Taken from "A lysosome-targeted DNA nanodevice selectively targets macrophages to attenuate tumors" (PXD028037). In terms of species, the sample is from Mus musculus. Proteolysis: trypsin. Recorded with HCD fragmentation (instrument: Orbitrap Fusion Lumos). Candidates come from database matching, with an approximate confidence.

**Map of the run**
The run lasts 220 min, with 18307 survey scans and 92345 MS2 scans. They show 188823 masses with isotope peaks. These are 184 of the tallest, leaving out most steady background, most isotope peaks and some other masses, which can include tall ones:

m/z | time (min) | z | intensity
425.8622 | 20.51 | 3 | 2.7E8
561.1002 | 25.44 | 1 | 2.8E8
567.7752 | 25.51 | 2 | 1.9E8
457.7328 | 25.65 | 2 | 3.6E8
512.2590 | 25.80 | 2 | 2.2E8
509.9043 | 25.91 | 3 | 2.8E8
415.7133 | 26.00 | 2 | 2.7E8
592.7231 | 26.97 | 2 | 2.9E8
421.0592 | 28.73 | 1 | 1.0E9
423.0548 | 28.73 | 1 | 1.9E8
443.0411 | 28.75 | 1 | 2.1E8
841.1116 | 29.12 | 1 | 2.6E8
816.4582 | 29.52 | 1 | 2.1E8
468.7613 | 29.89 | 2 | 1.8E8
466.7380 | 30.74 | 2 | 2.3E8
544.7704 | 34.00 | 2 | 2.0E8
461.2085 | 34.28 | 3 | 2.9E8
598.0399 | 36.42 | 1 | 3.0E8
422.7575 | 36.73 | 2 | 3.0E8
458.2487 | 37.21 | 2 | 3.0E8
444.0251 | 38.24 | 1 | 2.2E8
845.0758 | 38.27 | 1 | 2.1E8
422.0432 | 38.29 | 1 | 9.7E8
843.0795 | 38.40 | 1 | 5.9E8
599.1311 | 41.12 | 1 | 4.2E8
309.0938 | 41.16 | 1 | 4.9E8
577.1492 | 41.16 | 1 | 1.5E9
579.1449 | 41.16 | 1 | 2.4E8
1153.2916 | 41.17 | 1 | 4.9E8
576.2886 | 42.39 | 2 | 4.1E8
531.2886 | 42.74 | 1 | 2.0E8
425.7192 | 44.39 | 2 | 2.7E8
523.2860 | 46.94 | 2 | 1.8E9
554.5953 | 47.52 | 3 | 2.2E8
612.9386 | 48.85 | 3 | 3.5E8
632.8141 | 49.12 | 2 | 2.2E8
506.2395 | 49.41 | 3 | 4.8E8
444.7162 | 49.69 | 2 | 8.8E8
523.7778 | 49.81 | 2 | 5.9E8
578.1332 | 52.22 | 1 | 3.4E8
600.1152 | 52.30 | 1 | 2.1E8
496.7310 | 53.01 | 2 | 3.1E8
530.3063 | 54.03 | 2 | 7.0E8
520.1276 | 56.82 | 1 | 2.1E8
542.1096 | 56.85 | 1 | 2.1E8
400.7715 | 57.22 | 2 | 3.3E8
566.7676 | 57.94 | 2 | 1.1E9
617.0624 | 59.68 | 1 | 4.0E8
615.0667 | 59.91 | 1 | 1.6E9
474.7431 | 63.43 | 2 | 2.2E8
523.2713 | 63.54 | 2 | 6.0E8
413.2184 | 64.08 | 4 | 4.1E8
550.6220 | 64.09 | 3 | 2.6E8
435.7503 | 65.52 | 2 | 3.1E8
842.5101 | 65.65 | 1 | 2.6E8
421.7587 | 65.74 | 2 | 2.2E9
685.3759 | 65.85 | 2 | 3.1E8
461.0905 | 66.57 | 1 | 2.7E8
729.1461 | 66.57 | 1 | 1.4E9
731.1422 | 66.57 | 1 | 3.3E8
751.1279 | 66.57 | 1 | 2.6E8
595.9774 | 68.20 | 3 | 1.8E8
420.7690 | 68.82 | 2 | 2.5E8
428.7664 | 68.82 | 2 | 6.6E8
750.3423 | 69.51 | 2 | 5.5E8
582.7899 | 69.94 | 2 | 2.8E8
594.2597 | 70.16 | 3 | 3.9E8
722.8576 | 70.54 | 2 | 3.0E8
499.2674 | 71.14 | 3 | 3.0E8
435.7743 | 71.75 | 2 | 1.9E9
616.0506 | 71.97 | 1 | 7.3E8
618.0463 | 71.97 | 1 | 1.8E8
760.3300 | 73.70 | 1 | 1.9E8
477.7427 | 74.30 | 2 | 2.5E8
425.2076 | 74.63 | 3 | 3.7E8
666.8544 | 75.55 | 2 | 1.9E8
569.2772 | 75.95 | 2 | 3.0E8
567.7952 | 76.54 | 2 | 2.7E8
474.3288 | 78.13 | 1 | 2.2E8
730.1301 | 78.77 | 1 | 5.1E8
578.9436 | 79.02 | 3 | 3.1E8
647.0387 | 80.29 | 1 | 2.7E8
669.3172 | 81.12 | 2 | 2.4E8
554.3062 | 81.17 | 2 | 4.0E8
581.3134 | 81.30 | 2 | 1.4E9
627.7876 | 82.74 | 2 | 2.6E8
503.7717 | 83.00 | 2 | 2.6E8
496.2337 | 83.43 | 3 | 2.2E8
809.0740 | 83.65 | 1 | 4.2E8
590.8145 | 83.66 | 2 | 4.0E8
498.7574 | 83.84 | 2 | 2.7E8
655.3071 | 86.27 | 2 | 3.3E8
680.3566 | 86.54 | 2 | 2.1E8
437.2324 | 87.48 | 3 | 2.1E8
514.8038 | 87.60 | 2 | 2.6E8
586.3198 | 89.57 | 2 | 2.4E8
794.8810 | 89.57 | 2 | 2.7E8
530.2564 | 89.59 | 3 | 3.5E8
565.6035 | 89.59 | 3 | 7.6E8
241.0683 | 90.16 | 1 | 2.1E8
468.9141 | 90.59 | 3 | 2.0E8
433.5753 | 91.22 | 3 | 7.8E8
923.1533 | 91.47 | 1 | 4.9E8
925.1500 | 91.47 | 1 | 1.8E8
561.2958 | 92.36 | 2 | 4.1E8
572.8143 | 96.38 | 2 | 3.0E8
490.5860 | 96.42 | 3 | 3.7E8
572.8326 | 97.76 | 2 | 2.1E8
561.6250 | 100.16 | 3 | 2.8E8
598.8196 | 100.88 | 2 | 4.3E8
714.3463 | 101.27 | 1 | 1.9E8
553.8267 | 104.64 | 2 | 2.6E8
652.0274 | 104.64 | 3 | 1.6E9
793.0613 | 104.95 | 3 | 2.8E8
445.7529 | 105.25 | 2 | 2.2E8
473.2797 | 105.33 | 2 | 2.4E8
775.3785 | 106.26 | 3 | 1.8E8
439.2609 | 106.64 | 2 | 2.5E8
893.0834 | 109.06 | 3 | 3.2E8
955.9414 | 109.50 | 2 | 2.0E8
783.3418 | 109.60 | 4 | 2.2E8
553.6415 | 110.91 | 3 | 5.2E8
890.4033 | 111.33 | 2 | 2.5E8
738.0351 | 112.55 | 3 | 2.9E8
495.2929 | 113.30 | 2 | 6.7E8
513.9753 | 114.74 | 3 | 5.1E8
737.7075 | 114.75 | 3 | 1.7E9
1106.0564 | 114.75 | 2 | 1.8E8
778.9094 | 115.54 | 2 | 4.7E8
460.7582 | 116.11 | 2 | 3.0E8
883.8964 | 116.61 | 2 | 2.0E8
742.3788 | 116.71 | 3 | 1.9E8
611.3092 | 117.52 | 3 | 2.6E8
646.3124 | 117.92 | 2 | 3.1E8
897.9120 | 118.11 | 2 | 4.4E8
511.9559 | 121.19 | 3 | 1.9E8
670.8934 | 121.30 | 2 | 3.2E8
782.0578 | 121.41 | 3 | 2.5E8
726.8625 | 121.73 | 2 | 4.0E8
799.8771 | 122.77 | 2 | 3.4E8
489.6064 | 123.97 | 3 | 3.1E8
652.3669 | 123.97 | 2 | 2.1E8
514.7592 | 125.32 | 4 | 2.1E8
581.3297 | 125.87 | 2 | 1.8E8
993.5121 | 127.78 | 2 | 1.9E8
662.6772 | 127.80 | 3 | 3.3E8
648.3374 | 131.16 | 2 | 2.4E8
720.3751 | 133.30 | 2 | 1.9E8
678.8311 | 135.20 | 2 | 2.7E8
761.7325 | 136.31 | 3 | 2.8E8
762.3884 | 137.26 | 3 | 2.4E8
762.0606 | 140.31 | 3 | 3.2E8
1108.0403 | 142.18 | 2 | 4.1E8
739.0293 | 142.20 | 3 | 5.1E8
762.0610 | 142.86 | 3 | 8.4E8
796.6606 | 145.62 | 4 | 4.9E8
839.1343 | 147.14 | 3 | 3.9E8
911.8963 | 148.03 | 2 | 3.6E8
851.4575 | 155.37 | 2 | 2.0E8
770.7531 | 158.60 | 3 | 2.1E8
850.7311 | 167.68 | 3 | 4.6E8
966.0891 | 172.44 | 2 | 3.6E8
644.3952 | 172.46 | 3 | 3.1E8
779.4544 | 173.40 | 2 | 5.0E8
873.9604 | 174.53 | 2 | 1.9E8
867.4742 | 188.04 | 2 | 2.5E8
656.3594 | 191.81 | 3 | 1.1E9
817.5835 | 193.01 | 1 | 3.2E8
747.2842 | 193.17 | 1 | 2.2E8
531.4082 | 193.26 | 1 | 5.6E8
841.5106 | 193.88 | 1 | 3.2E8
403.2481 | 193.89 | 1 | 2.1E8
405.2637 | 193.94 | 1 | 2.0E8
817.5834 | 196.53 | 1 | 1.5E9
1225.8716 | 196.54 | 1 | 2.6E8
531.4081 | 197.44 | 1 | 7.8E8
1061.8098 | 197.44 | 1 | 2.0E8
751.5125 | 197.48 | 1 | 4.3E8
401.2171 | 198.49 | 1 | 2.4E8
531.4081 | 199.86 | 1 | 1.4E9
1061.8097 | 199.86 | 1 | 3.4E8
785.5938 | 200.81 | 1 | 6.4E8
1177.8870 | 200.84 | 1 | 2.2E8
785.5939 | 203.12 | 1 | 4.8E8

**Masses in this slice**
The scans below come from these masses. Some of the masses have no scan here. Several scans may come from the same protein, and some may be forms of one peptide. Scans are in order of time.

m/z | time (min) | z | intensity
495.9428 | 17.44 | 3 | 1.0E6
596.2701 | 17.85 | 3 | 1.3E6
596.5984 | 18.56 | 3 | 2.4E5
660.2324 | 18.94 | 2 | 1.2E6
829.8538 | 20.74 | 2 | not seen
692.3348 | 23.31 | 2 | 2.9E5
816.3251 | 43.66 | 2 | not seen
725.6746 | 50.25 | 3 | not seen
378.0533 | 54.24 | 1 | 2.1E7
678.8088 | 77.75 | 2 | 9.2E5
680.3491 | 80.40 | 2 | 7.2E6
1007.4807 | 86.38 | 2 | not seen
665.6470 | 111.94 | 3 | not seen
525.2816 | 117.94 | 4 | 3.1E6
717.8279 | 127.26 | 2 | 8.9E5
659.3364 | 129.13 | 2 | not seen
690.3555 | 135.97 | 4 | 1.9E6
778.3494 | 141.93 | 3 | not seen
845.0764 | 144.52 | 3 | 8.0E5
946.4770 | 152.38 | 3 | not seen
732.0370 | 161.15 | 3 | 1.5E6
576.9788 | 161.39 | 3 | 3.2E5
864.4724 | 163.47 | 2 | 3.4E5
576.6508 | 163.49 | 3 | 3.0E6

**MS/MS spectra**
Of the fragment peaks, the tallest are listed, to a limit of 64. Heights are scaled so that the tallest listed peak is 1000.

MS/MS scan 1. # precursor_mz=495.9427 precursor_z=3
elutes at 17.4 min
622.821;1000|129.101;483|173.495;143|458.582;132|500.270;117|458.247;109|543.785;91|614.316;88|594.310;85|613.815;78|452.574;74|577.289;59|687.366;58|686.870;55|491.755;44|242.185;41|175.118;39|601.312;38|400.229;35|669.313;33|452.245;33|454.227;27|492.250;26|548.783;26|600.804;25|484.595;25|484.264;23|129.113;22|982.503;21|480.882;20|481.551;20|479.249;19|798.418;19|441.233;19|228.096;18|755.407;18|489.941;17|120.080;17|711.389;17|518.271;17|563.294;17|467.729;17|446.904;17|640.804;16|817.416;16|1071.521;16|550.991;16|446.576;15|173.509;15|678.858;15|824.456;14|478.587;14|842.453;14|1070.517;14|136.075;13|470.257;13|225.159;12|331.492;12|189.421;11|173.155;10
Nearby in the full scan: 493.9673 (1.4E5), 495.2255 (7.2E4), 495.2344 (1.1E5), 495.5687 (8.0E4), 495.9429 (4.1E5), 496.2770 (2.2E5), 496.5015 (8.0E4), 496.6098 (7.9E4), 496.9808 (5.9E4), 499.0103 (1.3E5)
Peak labels: {"175.12": "y1", "400.23": "y3", "500.27": "y9++", "543.79": "y10++", "594.31": "y11++", "622.82": "y12++", "686.87": "y13++", "458.25": "y13+++", "242.19": "b2", "711.39": "y6-NH3", "798.42": "y7-NH3", "982.50": "y9-NH3", "491.76": "y9-NH3++", "613.82": "y12-H2O++", "225.16": "b2-NH3", "470.26": "b5-NH3", "489.94": "precursor-H2O+++", "129.11": "immonium R", "458.58": "y13+++ iso1", "614.32": "y12-H2O++ iso1", "687.37": "y13++ iso1"}
Candidate: LKGTSPSSATRPQR
Confidence in the match: 99%

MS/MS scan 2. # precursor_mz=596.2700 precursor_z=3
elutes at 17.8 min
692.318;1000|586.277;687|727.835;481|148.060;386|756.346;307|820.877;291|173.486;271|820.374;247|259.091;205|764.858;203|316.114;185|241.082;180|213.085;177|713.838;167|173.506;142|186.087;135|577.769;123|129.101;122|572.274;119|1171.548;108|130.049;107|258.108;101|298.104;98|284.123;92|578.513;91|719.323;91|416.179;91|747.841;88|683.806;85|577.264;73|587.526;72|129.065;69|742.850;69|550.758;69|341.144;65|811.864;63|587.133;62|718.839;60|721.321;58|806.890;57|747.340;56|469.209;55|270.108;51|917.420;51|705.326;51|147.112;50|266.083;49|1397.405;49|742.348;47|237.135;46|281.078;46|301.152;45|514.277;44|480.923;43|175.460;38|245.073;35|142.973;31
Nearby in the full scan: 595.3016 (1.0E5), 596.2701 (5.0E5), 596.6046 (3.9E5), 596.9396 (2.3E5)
Peak labels: {"148.06": "y1", "301.15": "b3", "416.18": "b4", "550.76": "b10++", "1171.55": "b11", "586.28": "b11++", "692.32": "b13++", "727.84": "b14++", "756.35": "b15++", "820.37": "b16++", "130.05": "y1-H2O", "258.11": "y2-H2O", "259.09": "y2-NH3", "316.11": "y3-NH3", "284.12": "b3-NH3", "577.77": "b11-NH3++", "683.81": "b13-NH3++", "719.32": "b14-NH3++", "747.34": "b15-H2O++", "811.86": "b16-NH3++", "129.07": "internal GA", "186.09": "internal GQ", "213.09": "internal PD", "341.14": "internal GAPD", "747.84": "b15-H2O++ iso1", "820.88": "b16++ iso1"}
Candidate: KGDDQNRQTGAPDAGQE
Confidence in the match: 99%

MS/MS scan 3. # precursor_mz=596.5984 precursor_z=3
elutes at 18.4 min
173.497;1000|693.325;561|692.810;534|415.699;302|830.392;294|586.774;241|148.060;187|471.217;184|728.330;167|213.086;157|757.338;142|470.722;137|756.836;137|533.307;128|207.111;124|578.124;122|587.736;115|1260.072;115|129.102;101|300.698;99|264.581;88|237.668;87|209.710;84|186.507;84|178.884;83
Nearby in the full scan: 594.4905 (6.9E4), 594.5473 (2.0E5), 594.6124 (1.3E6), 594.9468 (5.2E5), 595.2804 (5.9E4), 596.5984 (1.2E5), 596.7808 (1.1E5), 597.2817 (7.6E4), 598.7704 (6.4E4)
Compared with scan 2, the neutral mass is about 0.99 Da heavier. Shared peaks include that scan's y1. Moved by the same mass, divided by the ion's charge: that scan's b11++ to 586.77, b13++ to 692.81, b14++ to 728.33, b15++ to 756.84.
Peak labels: {"148.06": "y1", "586.77": "b11++", "692.81": "b13++", "728.33": "b14++", "756.84": "b15++", "757.34": "b15++ iso1"}
Candidate: KGDDQN[Deamidated]RQTGAPDAGQE
Confidence in the match: 75%
Competing matches: KGDDQ[Deamidated]NRQTGAPDAGQE (5%); KGDDQNRQ[Deamidated]TGAPDAGQE (5%)
Localization is not certain.

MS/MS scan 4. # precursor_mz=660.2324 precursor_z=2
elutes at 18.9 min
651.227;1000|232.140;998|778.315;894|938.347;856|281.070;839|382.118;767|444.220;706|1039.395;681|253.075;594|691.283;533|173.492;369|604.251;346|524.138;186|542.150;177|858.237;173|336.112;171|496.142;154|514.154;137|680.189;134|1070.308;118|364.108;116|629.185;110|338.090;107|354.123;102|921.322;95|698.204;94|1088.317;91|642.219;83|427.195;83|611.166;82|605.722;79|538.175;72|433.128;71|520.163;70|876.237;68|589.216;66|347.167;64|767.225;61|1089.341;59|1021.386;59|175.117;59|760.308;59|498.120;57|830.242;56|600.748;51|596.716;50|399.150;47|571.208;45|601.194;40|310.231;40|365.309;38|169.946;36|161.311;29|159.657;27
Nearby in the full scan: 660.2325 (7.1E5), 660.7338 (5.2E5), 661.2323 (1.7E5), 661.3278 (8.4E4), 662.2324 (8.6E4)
Peak labels: {"175.12": "y1", "232.14": "y2", "347.17": "y3", "444.22": "y4", "604.25": "y5", "691.28": "y6", "778.32": "y7", "938.35": "y8", "1039.40": "y9", "281.07": "b2", "382.12": "b3", "542.15": "b4", "629.19": "b5", "876.24": "b7", "1088.32": "b9", "427.20": "y4-NH3", "760.31": "y7-H2O", "921.32": "y8-NH3", "1021.39": "y9-H2O", "364.11": "b3-H2O", "524.14": "b4-H2O", "611.17": "b5-H2O", "698.20": "b6-H2O", "858.24": "b7-H2O", "1070.31": "b9-H2O", "253.08": "a2", "354.12": "a3", "514.15": "a4", "651.23": "precursor-H2O++"}
Candidate: C[Pyro-carbamidomethyl]HTC[Carbamidomethyl]SSC[Carbamidomethyl]PDGR
Confidence in the match: 75%

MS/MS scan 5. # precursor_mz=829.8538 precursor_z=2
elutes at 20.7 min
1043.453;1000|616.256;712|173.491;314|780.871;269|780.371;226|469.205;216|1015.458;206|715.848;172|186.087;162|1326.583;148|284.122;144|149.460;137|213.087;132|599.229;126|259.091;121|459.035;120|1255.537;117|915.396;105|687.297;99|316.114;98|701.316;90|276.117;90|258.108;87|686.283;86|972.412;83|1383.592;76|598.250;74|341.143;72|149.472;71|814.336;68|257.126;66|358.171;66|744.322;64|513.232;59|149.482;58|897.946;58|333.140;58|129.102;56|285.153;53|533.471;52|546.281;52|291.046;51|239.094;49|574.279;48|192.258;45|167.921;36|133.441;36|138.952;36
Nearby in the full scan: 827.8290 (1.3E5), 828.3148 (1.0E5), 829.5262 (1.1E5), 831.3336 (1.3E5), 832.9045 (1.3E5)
Peak labels: {"276.12": "y2", "333.14": "y3", "616.26": "y6", "687.30": "y7", "744.32": "y8", "686.28": "b6", "814.34": "b7", "915.40": "b8", "972.41": "b9", "1043.45": "b10", "1255.54": "b12", "1326.58": "b13", "1383.59": "b14", "258.11": "y2-H2O", "259.09": "y2-NH3", "316.11": "y3-NH3", "598.25": "y6-H2O", "599.23": "y6-NH3", "513.23": "b10-H2O++", "1015.46": "a10", "186.09": "internal GQ", "213.09": "internal PD", "257.13": "internal AGQ", "284.12": "internal APD", "358.17": "internal QTGA", "469.21": "internal PDAGQ"}
Candidate: GDDQNRQTGAPDAGQE
Confidence in the match: 99%

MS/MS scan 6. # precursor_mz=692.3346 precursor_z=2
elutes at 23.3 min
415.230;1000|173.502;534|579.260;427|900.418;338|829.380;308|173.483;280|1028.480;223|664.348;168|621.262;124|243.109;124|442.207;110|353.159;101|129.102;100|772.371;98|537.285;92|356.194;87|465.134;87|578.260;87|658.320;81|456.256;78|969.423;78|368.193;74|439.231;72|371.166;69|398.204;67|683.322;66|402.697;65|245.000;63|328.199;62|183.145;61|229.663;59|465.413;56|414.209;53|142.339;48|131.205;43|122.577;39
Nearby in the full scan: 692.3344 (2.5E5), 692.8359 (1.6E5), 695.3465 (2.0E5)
Peak labels: {"415.23": "y4", "969.42": "b9", "129.10": "y1-H2O", "398.20": "y4-NH3", "371.17": "b4-NH3", "683.32": "precursor-H2O++"}
Candidate: RSGSHLSEDNGPK
Confidence in the match: 60%

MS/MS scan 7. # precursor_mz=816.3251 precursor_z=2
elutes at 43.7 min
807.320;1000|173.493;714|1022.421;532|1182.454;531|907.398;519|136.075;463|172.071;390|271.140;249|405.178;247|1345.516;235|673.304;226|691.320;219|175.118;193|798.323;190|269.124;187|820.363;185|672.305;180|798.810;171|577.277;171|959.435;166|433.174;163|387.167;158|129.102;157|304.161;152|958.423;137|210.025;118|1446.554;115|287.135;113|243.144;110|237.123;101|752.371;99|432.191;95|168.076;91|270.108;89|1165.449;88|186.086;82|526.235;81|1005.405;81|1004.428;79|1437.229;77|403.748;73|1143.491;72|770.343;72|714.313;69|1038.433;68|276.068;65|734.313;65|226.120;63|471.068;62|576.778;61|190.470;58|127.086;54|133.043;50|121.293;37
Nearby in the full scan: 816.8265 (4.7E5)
Peak labels: {"175.12": "y1", "304.16": "y2", "577.28": "y4", "691.32": "y5", "820.36": "y6", "907.40": "y7", "1022.42": "y8", "1182.45": "y9", "1345.52": "y10", "1446.55": "y11", "186.09": "b2", "287.14": "b3", "673.30": "y5-H2O", "168.08": "b2-H2O", "269.12": "b3-H2O", "270.11": "b3-NH3", "432.19": "b4-H2O", "433.17": "b4-NH3", "807.32": "precursor-H2O++", "133.04": "immonium C(cam)", "136.08": "immonium Y"}
Candidate: QGTYC[Carbamidomethyl]DSENC[Carbamidomethyl]LER
Confidence in the match: 99%

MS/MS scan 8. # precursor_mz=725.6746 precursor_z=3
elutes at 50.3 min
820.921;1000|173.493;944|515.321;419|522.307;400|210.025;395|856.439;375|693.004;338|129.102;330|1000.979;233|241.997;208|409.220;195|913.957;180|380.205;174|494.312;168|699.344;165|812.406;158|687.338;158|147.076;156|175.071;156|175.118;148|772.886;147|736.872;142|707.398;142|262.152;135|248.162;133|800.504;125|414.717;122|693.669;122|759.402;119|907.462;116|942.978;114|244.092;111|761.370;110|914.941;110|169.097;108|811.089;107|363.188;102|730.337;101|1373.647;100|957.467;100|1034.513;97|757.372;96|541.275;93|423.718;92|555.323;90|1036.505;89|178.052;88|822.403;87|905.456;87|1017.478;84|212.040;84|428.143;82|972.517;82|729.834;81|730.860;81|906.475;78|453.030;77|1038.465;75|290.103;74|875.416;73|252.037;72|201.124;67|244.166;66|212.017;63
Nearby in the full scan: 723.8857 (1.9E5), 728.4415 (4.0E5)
Peak labels: {"244.17": "y2", "1373.65": "y11", "687.34": "y11++", "736.87": "y12++", "820.92": "y14++", "856.44": "y15++", "913.96": "y16++", "957.47": "y17++", "1000.98": "y18++", "175.07": "b2", "129.10": "y1-H2O", "812.41": "y14-NH3++", "244.09": "b3-H2O", "147.08": "a2"}
Candidate: SSSSDAPAVC[Carbamidomethyl]LQNSENQRPK
Confidence in the match: 90%

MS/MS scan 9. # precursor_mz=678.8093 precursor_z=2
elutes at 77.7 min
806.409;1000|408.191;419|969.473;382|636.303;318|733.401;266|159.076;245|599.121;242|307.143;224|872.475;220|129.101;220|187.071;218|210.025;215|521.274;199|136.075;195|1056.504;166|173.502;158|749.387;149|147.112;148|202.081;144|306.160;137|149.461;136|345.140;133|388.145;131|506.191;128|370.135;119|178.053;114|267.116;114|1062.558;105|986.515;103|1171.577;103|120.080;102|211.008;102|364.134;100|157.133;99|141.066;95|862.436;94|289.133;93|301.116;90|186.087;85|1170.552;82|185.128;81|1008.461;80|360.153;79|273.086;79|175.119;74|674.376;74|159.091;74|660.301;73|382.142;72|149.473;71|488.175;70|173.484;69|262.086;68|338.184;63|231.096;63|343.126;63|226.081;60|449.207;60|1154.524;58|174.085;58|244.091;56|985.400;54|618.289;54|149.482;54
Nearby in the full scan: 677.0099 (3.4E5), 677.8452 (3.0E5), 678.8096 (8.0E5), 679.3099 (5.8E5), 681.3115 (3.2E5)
Peak labels: {"147.11": "y1", "307.14": "y2", "408.19": "y3", "521.27": "y4", "636.30": "y5", "749.39": "y6", "806.41": "y7", "969.47": "y8", "1056.50": "y9", "1170.55": "y10", "187.07": "b2", "301.12": "b3", "388.15": "b4", "129.10": "y1-H2O", "289.13": "y2-H2O", "618.29": "y5-H2O", "370.14": "b4-H2O", "159.08": "a2", "360.15": "a4", "174.09": "internal NS-CO", "202.08": "internal NS", "226.08": "internal EN-H2O", "244.09": "internal EN", "262.09": "internal TC[Carbamidomethyl]", "136.08": "immonium Y"}
Candidate: GENSYGLDITC[Carbamidomethyl]K
Confidence in the match: 99%

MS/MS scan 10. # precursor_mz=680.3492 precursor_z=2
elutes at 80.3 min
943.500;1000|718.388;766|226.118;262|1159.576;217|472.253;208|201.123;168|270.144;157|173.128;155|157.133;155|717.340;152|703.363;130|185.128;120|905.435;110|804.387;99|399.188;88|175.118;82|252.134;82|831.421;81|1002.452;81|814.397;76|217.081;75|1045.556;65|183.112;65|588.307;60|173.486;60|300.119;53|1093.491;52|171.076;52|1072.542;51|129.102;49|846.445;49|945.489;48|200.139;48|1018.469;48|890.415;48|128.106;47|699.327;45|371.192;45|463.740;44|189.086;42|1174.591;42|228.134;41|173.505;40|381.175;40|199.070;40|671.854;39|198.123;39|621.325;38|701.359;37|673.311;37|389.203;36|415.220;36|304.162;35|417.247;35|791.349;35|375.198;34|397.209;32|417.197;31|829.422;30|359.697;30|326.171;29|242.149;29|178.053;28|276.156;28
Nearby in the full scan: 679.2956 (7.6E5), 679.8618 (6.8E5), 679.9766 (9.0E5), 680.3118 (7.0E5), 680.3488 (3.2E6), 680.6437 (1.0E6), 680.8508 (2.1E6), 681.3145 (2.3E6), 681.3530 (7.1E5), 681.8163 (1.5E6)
Peak labels: {"175.12": "y1", "304.16": "y2", "417.25": "y3", "718.39": "y6", "359.70": "y6++", "846.45": "y7", "943.50": "y8", "472.25": "y8++", "1072.54": "y9", "1159.58": "y10", "201.12": "b2", "417.20": "b4", "701.36": "y6-NH3", "829.42": "y7-NH3", "463.74": "y8-NH3++", "183.11": "b2-H2O", "270.14": "b3-H2O", "399.19": "b4-H2O", "173.13": "a2", "389.20": "a4", "171.08": "internal TS-H2O", "189.09": "internal TS", "198.12": "internal PQ-CO", "199.07": "internal SE-H2O", "217.08": "internal SE", "226.12": "internal PQ"}
Candidate: VTSEPQPGFLER
Confidence in the match: 99%

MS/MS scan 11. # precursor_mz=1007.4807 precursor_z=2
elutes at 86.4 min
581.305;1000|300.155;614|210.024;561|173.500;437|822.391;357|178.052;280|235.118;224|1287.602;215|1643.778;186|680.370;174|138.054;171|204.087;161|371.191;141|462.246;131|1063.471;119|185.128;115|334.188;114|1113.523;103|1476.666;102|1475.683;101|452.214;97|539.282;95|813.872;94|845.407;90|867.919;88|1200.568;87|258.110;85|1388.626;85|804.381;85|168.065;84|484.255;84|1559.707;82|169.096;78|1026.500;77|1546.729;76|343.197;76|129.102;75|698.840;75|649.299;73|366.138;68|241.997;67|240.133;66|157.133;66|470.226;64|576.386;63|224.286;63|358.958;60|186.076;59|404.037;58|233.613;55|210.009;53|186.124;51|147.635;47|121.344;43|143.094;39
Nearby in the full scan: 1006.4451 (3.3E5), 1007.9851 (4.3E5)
Peak labels: {"484.26": "y4", "581.31": "y5", "680.37": "y6", "1026.50": "y9", "1113.52": "y10", "1200.57": "y11", "1287.60": "y12", "1388.63": "y13", "1475.68": "y14", "1546.73": "y15", "1643.78": "y16", "822.39": "y16++", "185.13": "b2", "300.16": "b3", "371.19": "b4", "539.28": "b6", "813.87": "y16-NH3++", "157.13": "a2", "343.20": "a4", "169.10": "internal AP", "235.12": "internal PH", "240.13": "internal APA", "258.11": "internal ADA", "334.19": "internal VPH", "462.25": "internal PHVQ"}
Candidate: LADAPASTSSSSQMVPHVQT
Confidence in the match: 99%

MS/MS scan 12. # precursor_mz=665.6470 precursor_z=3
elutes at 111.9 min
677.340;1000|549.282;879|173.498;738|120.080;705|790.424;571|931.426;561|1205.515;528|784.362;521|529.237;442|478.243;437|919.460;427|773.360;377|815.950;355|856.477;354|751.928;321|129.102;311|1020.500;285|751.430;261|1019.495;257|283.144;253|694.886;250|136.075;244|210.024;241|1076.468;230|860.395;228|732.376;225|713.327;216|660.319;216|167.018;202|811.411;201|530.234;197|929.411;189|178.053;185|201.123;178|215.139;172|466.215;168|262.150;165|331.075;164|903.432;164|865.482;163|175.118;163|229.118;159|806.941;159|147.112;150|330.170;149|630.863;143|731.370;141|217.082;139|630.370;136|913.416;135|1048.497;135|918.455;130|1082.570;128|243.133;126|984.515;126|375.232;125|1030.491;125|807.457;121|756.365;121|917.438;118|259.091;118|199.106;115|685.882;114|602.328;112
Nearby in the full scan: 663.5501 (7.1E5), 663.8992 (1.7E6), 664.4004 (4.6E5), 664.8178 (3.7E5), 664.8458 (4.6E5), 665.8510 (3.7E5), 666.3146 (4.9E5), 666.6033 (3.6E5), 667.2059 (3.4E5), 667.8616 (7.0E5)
Peak labels: {"175.12": "y1", "262.15": "y2", "375.23": "y3", "478.24": "y4", "549.28": "y5", "677.34": "y6", "790.42": "y7", "919.46": "y8", "1048.50": "y9", "529.24": "b4", "773.36": "b6", "860.40": "b7", "1076.47": "b9", "1205.52": "b10", "660.32": "y6-NH3", "330.17": "y6-H2O++", "1030.49": "y9-H2O", "929.41": "b8-H2O", "201.12": "internal LS", "215.14": "internal EI-CO", "217.08": "internal SE", "243.13": "internal EI", "259.09": "internal EE", "120.08": "immonium F"}
Candidate: NREEPFSSEEIQACLSR
Confidence in the match: 99%

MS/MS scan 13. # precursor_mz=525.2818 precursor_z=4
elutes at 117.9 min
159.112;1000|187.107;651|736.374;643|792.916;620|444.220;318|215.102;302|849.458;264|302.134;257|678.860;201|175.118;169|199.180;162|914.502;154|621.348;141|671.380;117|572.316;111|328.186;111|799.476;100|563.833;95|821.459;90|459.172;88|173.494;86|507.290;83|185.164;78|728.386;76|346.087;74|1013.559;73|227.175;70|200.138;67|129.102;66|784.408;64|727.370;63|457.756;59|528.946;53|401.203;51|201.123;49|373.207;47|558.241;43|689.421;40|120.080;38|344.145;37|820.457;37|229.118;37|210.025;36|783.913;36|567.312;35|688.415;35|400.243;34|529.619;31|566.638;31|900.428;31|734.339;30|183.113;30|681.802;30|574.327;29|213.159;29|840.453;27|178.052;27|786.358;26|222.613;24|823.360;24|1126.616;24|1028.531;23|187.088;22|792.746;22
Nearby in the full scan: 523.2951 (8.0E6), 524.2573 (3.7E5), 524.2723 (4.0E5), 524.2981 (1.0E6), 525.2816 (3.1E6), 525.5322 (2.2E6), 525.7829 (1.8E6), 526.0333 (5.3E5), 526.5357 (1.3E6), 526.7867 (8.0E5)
Peak labels: {"175.12": "y1", "444.22": "y4", "222.61": "y4++", "572.32": "y5", "671.38": "y6", "799.48": "y7", "400.24": "y7++", "914.50": "y8", "457.76": "y8++", "507.29": "y9++", "563.83": "y10++", "621.35": "y11++", "678.86": "y12++", "736.37": "y13++", "792.92": "y14++", "528.95": "y14+++", "849.46": "y15++", "566.64": "y15+++", "187.11": "b2", "302.13": "b3", "401.20": "b4", "727.37": "y13-H2O++", "783.91": "y14-H2O++", "784.41": "y14-NH3++", "840.45": "y15-H2O++", "159.11": "a2", "373.21": "a4", "185.16": "internal VI-CO", "199.18": "internal IL-CO", "201.12": "internal LD-CO", "213.16": "internal VI", "215.10": "internal VD", "227.18": "internal IL", "229.12": "internal LD", "328.19": "internal DVI", "344.15": "internal LDD", "346.09": "internal DDD", "459.17": "internal LDDD"}
Candidate: SVDVILDDDLVDKVKPGDR
Confidence in the match: 99%

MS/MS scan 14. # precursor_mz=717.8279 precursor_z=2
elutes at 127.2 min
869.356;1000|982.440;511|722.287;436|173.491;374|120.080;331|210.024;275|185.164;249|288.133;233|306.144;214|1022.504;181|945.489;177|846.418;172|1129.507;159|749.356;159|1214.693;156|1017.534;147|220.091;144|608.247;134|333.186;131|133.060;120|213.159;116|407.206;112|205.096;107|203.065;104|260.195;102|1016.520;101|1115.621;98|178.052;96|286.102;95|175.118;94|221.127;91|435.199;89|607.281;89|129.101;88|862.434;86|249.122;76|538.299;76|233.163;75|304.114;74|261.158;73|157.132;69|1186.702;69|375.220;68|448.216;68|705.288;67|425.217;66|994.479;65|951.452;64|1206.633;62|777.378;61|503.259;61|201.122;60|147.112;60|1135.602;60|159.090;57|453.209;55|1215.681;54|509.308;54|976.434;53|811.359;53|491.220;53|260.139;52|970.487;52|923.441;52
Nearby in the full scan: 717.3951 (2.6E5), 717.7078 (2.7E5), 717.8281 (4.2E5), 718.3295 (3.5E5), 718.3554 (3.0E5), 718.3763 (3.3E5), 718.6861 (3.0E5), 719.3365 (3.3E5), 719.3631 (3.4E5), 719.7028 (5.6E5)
Peak labels: {"175.12": "y1", "333.19": "y3", "448.22": "y4", "608.25": "y5", "722.29": "y6", "869.36": "y7", "982.44": "y8", "1129.51": "y9", "205.10": "b2", "306.14": "b3", "453.21": "b4", "288.13": "b3-H2O", "435.20": "b4-H2O", "425.22": "a4", "203.07": "internal DS", "221.13": "internal TF-CO", "233.16": "internal FL-CO", "249.12": "internal TF", "261.16": "internal FL", "120.08": "immonium F"}
Candidate: FGTFLFNC[Carbamidomethyl]DSAR
Confidence in the match: 99%
Looks chimeric with: VIEVSHWGNIAVEENVDLK (3+, m/z 717.71): y1 147.11, b2 213.16, y2 260.20, y3 375.22, y7 846.42, y8 945.49, y9 1016.52, b9 1022.50

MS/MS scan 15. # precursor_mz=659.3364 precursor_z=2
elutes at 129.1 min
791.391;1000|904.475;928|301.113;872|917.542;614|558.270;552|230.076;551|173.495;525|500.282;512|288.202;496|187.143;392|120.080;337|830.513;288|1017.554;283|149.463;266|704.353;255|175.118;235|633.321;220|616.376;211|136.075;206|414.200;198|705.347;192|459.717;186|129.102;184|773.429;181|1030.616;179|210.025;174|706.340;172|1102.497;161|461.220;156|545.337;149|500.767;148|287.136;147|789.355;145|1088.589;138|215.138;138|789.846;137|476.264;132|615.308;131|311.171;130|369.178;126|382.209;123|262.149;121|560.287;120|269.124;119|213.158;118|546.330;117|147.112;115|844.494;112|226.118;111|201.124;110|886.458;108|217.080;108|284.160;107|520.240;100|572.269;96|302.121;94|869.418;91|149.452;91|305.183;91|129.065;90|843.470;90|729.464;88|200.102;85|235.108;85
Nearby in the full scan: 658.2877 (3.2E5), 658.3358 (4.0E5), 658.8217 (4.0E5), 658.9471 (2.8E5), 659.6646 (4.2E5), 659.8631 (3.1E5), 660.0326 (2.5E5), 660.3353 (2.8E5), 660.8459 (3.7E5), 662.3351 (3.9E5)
Peak labels: {"175.12": "y1", "262.15": "y2", "520.24": "y4", "633.32": "y5", "704.35": "y6", "791.39": "y7", "904.48": "y8", "1017.55": "y9", "1088.59": "y10", "230.08": "b2", "301.11": "b3", "414.20": "b4", "615.31": "y5-H2O", "886.46": "y8-H2O", "500.28": "y9-H2O++", "500.77": "y9-NH3++"}
Candidate: DNALLSAIEESR
Confidence in the match: 99%
Looks chimeric with: AGASISTLAGLSLR (2+, m/z 658.88): b2 129.07, b3 200.10, b4 287.14, y2 288.20, y5 545.34, y6 616.38, y7 729.46, y9 917.54, y10 1030.62

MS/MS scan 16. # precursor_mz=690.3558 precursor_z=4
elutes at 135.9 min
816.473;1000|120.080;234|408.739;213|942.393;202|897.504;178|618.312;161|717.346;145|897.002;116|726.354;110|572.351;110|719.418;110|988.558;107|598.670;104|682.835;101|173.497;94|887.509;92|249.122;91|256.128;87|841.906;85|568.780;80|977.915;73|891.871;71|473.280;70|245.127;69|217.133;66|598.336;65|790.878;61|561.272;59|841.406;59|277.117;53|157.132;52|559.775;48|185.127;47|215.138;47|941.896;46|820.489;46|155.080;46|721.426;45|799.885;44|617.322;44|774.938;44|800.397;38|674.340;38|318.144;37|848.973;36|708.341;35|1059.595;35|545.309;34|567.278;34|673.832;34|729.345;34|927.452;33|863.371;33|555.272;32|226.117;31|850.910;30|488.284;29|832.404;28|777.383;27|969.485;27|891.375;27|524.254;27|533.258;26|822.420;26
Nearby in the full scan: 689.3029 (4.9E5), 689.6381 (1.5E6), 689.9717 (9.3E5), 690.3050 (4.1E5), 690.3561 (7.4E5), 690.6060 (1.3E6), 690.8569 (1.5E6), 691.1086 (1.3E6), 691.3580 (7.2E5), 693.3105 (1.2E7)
Peak labels: {"473.28": "y4", "572.35": "y5", "719.42": "y6", "816.47": "y7", "408.74": "y7++", "887.51": "y8", "988.56": "y9", "1059.60": "y10", "533.26": "b10++", "568.78": "b11++", "618.31": "b12++", "682.84": "b13++", "726.35": "b14++", "799.89": "b15++", "567.28": "b16+++", "524.25": "b10-H2O++", "559.78": "b11-H2O++", "673.83": "b13-H2O++", "717.35": "b14-H2O++", "790.88": "b15-H2O++", "841.41": "b16-H2O++", "927.45": "b18-H2O++", "215.14": "a2", "217.13": "internal PF-CO", "245.13": "internal PF", "249.12": "internal FT", "256.13": "internal PSA", "488.28": "internal FVQI", "120.08": "immonium F", "674.34": "b13-H2O++ iso1", "841.91": "b16-H2O++ iso1"}
Candidate: EIGHKNPSAMAVESFTATAPFVQIGR
Confidence in the match: 99%

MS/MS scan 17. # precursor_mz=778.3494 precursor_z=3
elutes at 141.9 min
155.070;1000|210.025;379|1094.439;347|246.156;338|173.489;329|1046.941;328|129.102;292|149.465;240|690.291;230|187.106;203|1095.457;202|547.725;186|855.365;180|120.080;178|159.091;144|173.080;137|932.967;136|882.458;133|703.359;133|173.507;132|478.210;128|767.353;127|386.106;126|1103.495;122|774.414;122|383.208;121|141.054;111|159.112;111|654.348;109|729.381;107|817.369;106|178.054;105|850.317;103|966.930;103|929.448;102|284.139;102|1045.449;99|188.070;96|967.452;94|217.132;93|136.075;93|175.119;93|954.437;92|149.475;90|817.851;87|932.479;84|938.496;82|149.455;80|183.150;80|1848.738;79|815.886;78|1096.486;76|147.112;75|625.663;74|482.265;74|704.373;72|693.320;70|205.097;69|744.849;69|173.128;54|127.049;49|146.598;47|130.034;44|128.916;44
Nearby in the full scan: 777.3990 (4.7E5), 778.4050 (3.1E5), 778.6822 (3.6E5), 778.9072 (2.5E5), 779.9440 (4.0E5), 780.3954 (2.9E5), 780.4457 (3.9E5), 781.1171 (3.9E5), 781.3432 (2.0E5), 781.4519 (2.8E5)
Peak labels: {"147.11": "y1", "478.21": "y4", "690.29": "y6", "850.32": "y7", "1094.44": "y9", "547.73": "y9++", "187.11": "b2", "129.10": "y1-H2O", "159.11": "a2", "120.08": "immonium F", "159.09": "immonium W"}
Candidate: SVVPWVNDQDVPFC[Carbamidomethyl]PDC[Carbamidomethyl]GNK
Confidence in the match: 90%

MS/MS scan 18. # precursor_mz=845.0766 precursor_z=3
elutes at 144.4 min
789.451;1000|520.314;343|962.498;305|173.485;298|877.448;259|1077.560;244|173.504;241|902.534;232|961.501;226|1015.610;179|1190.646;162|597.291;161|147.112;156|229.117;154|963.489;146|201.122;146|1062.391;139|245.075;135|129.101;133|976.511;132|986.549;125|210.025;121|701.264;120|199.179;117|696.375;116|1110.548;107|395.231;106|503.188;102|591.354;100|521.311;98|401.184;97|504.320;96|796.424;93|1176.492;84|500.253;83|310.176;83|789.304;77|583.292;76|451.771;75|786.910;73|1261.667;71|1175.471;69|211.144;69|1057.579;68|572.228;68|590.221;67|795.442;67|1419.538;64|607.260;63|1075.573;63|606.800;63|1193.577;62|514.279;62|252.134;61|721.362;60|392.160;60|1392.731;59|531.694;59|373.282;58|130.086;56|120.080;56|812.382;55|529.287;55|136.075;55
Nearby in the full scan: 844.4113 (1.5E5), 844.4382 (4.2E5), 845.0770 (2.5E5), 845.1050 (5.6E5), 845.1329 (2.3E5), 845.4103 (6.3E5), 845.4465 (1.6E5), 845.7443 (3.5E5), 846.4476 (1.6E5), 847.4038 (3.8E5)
Peak labels: {"147.11": "y1", "310.18": "y2", "520.31": "y4", "591.35": "y5", "789.45": "y7", "395.23": "y7++", "902.53": "y8", "451.77": "y8++", "1015.61": "y9", "503.19": "b4", "590.22": "b5", "1062.39": "b9", "1175.47": "b10", "1419.54": "b12", "129.10": "y1-H2O", "130.09": "y1-NH3", "963.49": "y17-H2O++", "701.26": "b6-H2O", "136.08": "immonium Y"}
Candidate: MENQSENNDIDEVIIPTAPLYK
Confidence in the match: 99%
Looks chimeric with: VPTMALTVGVGTVMDAK (2+, m/z 845.45): b5 500.25, y9 877.45, y10 976.51, y11 1077.56, y12 1190.65, y14 1392.73

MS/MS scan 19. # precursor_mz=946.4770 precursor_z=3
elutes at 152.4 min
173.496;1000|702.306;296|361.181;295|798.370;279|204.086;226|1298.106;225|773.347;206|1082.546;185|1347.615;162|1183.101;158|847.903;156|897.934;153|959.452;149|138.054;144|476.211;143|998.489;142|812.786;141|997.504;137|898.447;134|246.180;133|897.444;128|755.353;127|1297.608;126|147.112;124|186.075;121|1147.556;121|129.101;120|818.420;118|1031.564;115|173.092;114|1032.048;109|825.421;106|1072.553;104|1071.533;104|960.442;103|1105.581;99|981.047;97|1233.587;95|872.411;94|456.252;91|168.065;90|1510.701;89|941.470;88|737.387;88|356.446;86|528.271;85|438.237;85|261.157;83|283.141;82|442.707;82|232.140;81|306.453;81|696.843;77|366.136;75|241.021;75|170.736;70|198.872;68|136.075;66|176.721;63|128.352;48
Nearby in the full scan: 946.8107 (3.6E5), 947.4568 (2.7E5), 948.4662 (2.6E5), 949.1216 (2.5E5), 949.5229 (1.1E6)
Peak labels: {"232.14": "y2", "361.18": "y3", "476.21": "y4", "702.31": "y6", "773.35": "y7", "872.41": "y8", "959.45": "y9", "798.37": "y15++", "847.90": "y16++", "897.44": "y17++", "997.50": "y19++", "1082.55": "y21++", "173.09": "b2", "456.25": "b5-H2O"}
Candidate: TATSLAEGLSLVVSPDSIHSVAPEN[Deamidated]EGR
Confidence in the match: 90%

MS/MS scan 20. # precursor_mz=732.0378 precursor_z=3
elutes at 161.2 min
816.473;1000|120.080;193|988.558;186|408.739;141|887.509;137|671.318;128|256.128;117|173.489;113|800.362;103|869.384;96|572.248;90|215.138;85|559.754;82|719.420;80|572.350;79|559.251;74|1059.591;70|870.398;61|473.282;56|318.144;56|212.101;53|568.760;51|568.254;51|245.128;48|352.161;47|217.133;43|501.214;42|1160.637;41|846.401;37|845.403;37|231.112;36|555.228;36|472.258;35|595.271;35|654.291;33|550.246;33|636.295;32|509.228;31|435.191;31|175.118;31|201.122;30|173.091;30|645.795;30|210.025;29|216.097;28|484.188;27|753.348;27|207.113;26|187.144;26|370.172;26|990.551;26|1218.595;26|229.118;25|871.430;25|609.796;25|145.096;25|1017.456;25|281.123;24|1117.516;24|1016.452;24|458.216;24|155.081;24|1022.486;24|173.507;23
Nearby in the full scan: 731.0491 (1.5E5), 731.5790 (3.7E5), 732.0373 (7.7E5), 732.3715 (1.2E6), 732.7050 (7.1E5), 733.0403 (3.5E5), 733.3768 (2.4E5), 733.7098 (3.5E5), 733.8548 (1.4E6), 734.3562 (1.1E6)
Relative to scan 16, this peptide measures about 564.30 Da lighter. The peaks in common include that scan's y4, y5, y6, y7, y7++, y8, y9 and y10.
Peak labels: {"175.12": "y1", "473.28": "y4", "572.35": "y5", "719.42": "y6", "816.47": "y7", "408.74": "y7++", "887.51": "y8", "988.56": "y9", "1059.59": "y10", "1160.64": "y11", "212.10": "b2", "370.17": "b4", "501.21": "b5", "572.25": "b6", "671.32": "b7", "800.36": "b8", "281.12": "b3-H2O", "352.16": "b4-H2O", "484.19": "b5-NH3", "555.23": "b6-NH3", "654.29": "b7-NH3", "869.38": "b9-H2O", "1016.45": "b10-H2O", "145.10": "internal TA-CO", "155.08": "internal TA-H2O", "173.09": "internal TA", "201.12": "internal VE-CO", "217.13": "internal PF-CO", "229.12": "internal VE", "245.13": "internal PF", "256.13": "internal PSA", "472.26": "internal PFVQ", "120.08": "immonium F", "1017.46": "b10-H2O iso1"}
Candidate: NPSAMAVESFTATAPFVQIGR
Confidence in the match: 99%

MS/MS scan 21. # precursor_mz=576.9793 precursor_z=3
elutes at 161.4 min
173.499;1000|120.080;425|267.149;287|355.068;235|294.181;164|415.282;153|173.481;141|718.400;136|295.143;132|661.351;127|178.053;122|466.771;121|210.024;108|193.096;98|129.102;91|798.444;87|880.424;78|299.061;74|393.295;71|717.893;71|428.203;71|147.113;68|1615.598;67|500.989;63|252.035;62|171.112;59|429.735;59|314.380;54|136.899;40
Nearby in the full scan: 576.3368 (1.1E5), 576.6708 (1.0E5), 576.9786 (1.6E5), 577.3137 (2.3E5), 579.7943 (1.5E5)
Peak labels: {"147.11": "y1", "294.18": "y2", "661.35": "y12++", "717.89": "y13++", "295.14": "b2", "129.10": "y1-H2O", "267.15": "a2", "120.08": "immonium F"}
Candidate: FFLSAGLIDKIDN[Deamidated]FK
Confidence in the match: 85%

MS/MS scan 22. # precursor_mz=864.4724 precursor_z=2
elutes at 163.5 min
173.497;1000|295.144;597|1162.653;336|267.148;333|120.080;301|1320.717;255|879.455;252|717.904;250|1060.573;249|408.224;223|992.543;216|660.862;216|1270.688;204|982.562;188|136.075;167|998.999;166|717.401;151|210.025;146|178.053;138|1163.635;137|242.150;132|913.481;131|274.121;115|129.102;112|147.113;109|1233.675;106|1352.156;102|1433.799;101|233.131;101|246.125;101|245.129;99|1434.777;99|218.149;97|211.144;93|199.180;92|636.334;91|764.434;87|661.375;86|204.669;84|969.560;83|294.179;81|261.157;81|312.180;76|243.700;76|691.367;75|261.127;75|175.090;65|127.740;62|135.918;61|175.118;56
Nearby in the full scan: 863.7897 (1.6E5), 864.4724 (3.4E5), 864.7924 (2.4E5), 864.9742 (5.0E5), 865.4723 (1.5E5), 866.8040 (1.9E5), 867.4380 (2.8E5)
Compared with scan 21, the neutral mass is about 0.99 Da lighter. Recurring here: that scan's b2, y1 and y2. Moved by the same mass, divided by the ion's charge: that scan's y13++ to 717.40.
Peak labels: {"147.11": "y1", "294.18": "y2", "636.33": "y5", "764.43": "y6", "879.46": "y7", "992.54": "y8", "1162.65": "y10", "1233.68": "y11", "1433.80": "y13", "717.40": "y13++", "295.14": "b2", "408.22": "b3", "1320.72": "b12", "660.86": "b12++", "1434.78": "b13", "129.10": "y1-H2O", "267.15": "a2", "242.15": "internal AGL", "261.16": "internal FL", "120.08": "immonium F", "717.90": "y13++ iso1"}
Candidate: FFLSAGLIDKIDNFK
Confidence in the match: 99%

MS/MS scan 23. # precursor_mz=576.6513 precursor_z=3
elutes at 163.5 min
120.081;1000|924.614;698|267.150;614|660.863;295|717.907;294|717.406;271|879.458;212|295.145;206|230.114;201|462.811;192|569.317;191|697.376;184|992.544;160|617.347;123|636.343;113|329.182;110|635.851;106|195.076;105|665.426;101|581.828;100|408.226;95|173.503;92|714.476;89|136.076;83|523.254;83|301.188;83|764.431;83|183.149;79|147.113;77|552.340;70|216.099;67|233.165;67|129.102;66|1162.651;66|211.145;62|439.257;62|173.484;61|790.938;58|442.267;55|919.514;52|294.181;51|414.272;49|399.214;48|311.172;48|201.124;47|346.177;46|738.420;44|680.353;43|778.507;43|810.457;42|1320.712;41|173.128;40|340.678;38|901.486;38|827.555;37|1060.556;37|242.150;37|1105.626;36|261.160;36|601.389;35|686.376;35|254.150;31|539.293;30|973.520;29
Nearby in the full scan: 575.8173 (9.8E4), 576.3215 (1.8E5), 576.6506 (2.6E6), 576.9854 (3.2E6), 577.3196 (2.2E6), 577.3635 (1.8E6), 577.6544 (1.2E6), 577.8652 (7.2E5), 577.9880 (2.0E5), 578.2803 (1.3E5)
Same neutral mass as scan 22, in a different charge state and at about the same time. Shared peaks include scan 22's y1, y2, y5, y6, y7, y8, y10 and y13++.
Peak labels: {"147.11": "y1", "294.18": "y2", "523.25": "y4", "636.34": "y5", "764.43": "y6", "879.46": "y7", "992.54": "y8", "1105.63": "y9", "1162.65": "y10", "581.83": "y10++", "617.35": "y11++", "717.41": "y13++", "790.94": "y14++", "295.15": "b2", "408.23": "b3", "1320.71": "b12", "660.86": "b12++", "129.10": "y1-H2O", "267.15": "a2", "173.13": "internal LS-CO", "201.12": "internal LS", "216.10": "internal SAG", "233.17": "internal FL-CO", "242.15": "internal AGL", "261.16": "internal FL", "329.18": "internal LSAG", "120.08": "immonium F", "717.91": "y13++ iso1"}
Candidate: FFLSAGLIDKIDNFK
Confidence in the match: 99%
Looks chimeric with: LPFTPLSYIQGLSHR (3+, m/z 576.99): b2 211.15, y5 569.32, y6 697.38, y7 810.46, y8 973.52, y9 1060.56

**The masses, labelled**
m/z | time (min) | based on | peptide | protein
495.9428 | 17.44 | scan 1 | LKGTSPSSATRPQR | Nup93
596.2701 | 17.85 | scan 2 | KGDDQNRQTGAPDAGQE | Cct3
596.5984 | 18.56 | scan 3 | KGDDQN[Deamidated]RQTGAPDAGQE (site uncertain) | Cct3
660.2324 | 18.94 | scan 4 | C[Pyro-carbamidomethyl]HTC[Carbamidomethyl]SSC[Carbamidomethyl]PDGR (uncertain) | Tnfrsf26, if the peptide is right
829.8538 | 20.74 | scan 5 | GDDQNRQTGAPDAGQE | Cct3
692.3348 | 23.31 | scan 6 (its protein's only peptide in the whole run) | RSGSHLSEDNGPK (uncertain) | Dlgap4, if the peptide is right (rests on one peptide)
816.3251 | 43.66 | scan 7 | QGTYC[Carbamidomethyl]DSENC[Carbamidomethyl]LER | Tnfrsf26
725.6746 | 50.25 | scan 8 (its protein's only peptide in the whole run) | SSSSDAPAVC[Carbamidomethyl]LQNSENQRPK | Wdhd1 (rests on one peptide)
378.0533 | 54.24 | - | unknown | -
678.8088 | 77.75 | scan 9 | GENSYGLDITC[Carbamidomethyl]K | Mtm1
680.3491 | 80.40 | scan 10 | VTSEPQPGFLER | Tmem43
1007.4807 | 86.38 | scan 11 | LADAPASTSSSSQMVPHVQT | Mtm1
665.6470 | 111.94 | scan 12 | NREEPFSSEEIQACLSR | Mcm3
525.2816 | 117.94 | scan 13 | SVDVILDDDLVDKVKPGDR | Mcm3
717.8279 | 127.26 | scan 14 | FGTFLFNC[Carbamidomethyl]DSAR | Mtm1
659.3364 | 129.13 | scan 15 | DNALLSAIEESR | Nup93
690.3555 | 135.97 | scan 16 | EIGHKNPSAMAVESFTATAPFVQIGR | Tmem43
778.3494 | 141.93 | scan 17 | SVVPWVNDQDVPFC[Carbamidomethyl]PDC[Carbamidomethyl]GNK | Rbsn
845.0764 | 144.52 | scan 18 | MENQSENNDIDEVIIPTAPLYK | Tsg101
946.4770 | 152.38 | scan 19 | TATSLAEGLSLVVSPDSIHSVAPEN[Deamidated]EGR | Tmem43
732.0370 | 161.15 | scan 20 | NPSAMAVESFTATAPFVQIGR | Tmem43
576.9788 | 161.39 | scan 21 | FFLSAGLIDKIDN[Deamidated]FK | Tmem43
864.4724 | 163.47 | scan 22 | FFLSAGLIDKIDNFK | Tmem43
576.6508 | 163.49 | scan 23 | FFLSAGLIDKIDNFK | Tmem43

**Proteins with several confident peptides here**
- Scans 1 and 15: 2 peptides of Nuclear pore complex protein Nup93 (Nup93, Q8BJ71). These scans cover residues 107-118 and 763-776 of its 819 residues.
- Scans 2, 3 and 5: 2 peptides of T-complex protein 1 subunit gamma (Cct3, P80318). These scans cover residues 529-545 of its 545 residues.
- Scans 9, 11 and 14: 3 peptides of Myotubularin (Mtm1, Q9Z2C5). These scans cover residues 103-114, 475-486 and 582-601 of its 603 residues.
- Scans 10, 16, 19, 20, 21, 22 and 23: 5 peptides of Transmembrane protein 43 (Tmem43, Q9DBS1). These scans cover residues 17-28, 60-87 and 164-204 of its 400 residues.
- Scans 12 and 13: 2 peptides of DNA replication licensing factor MCM3 (Mcm3, P25206). These scans cover residues 216-234 and 779-795 of its 812 residues.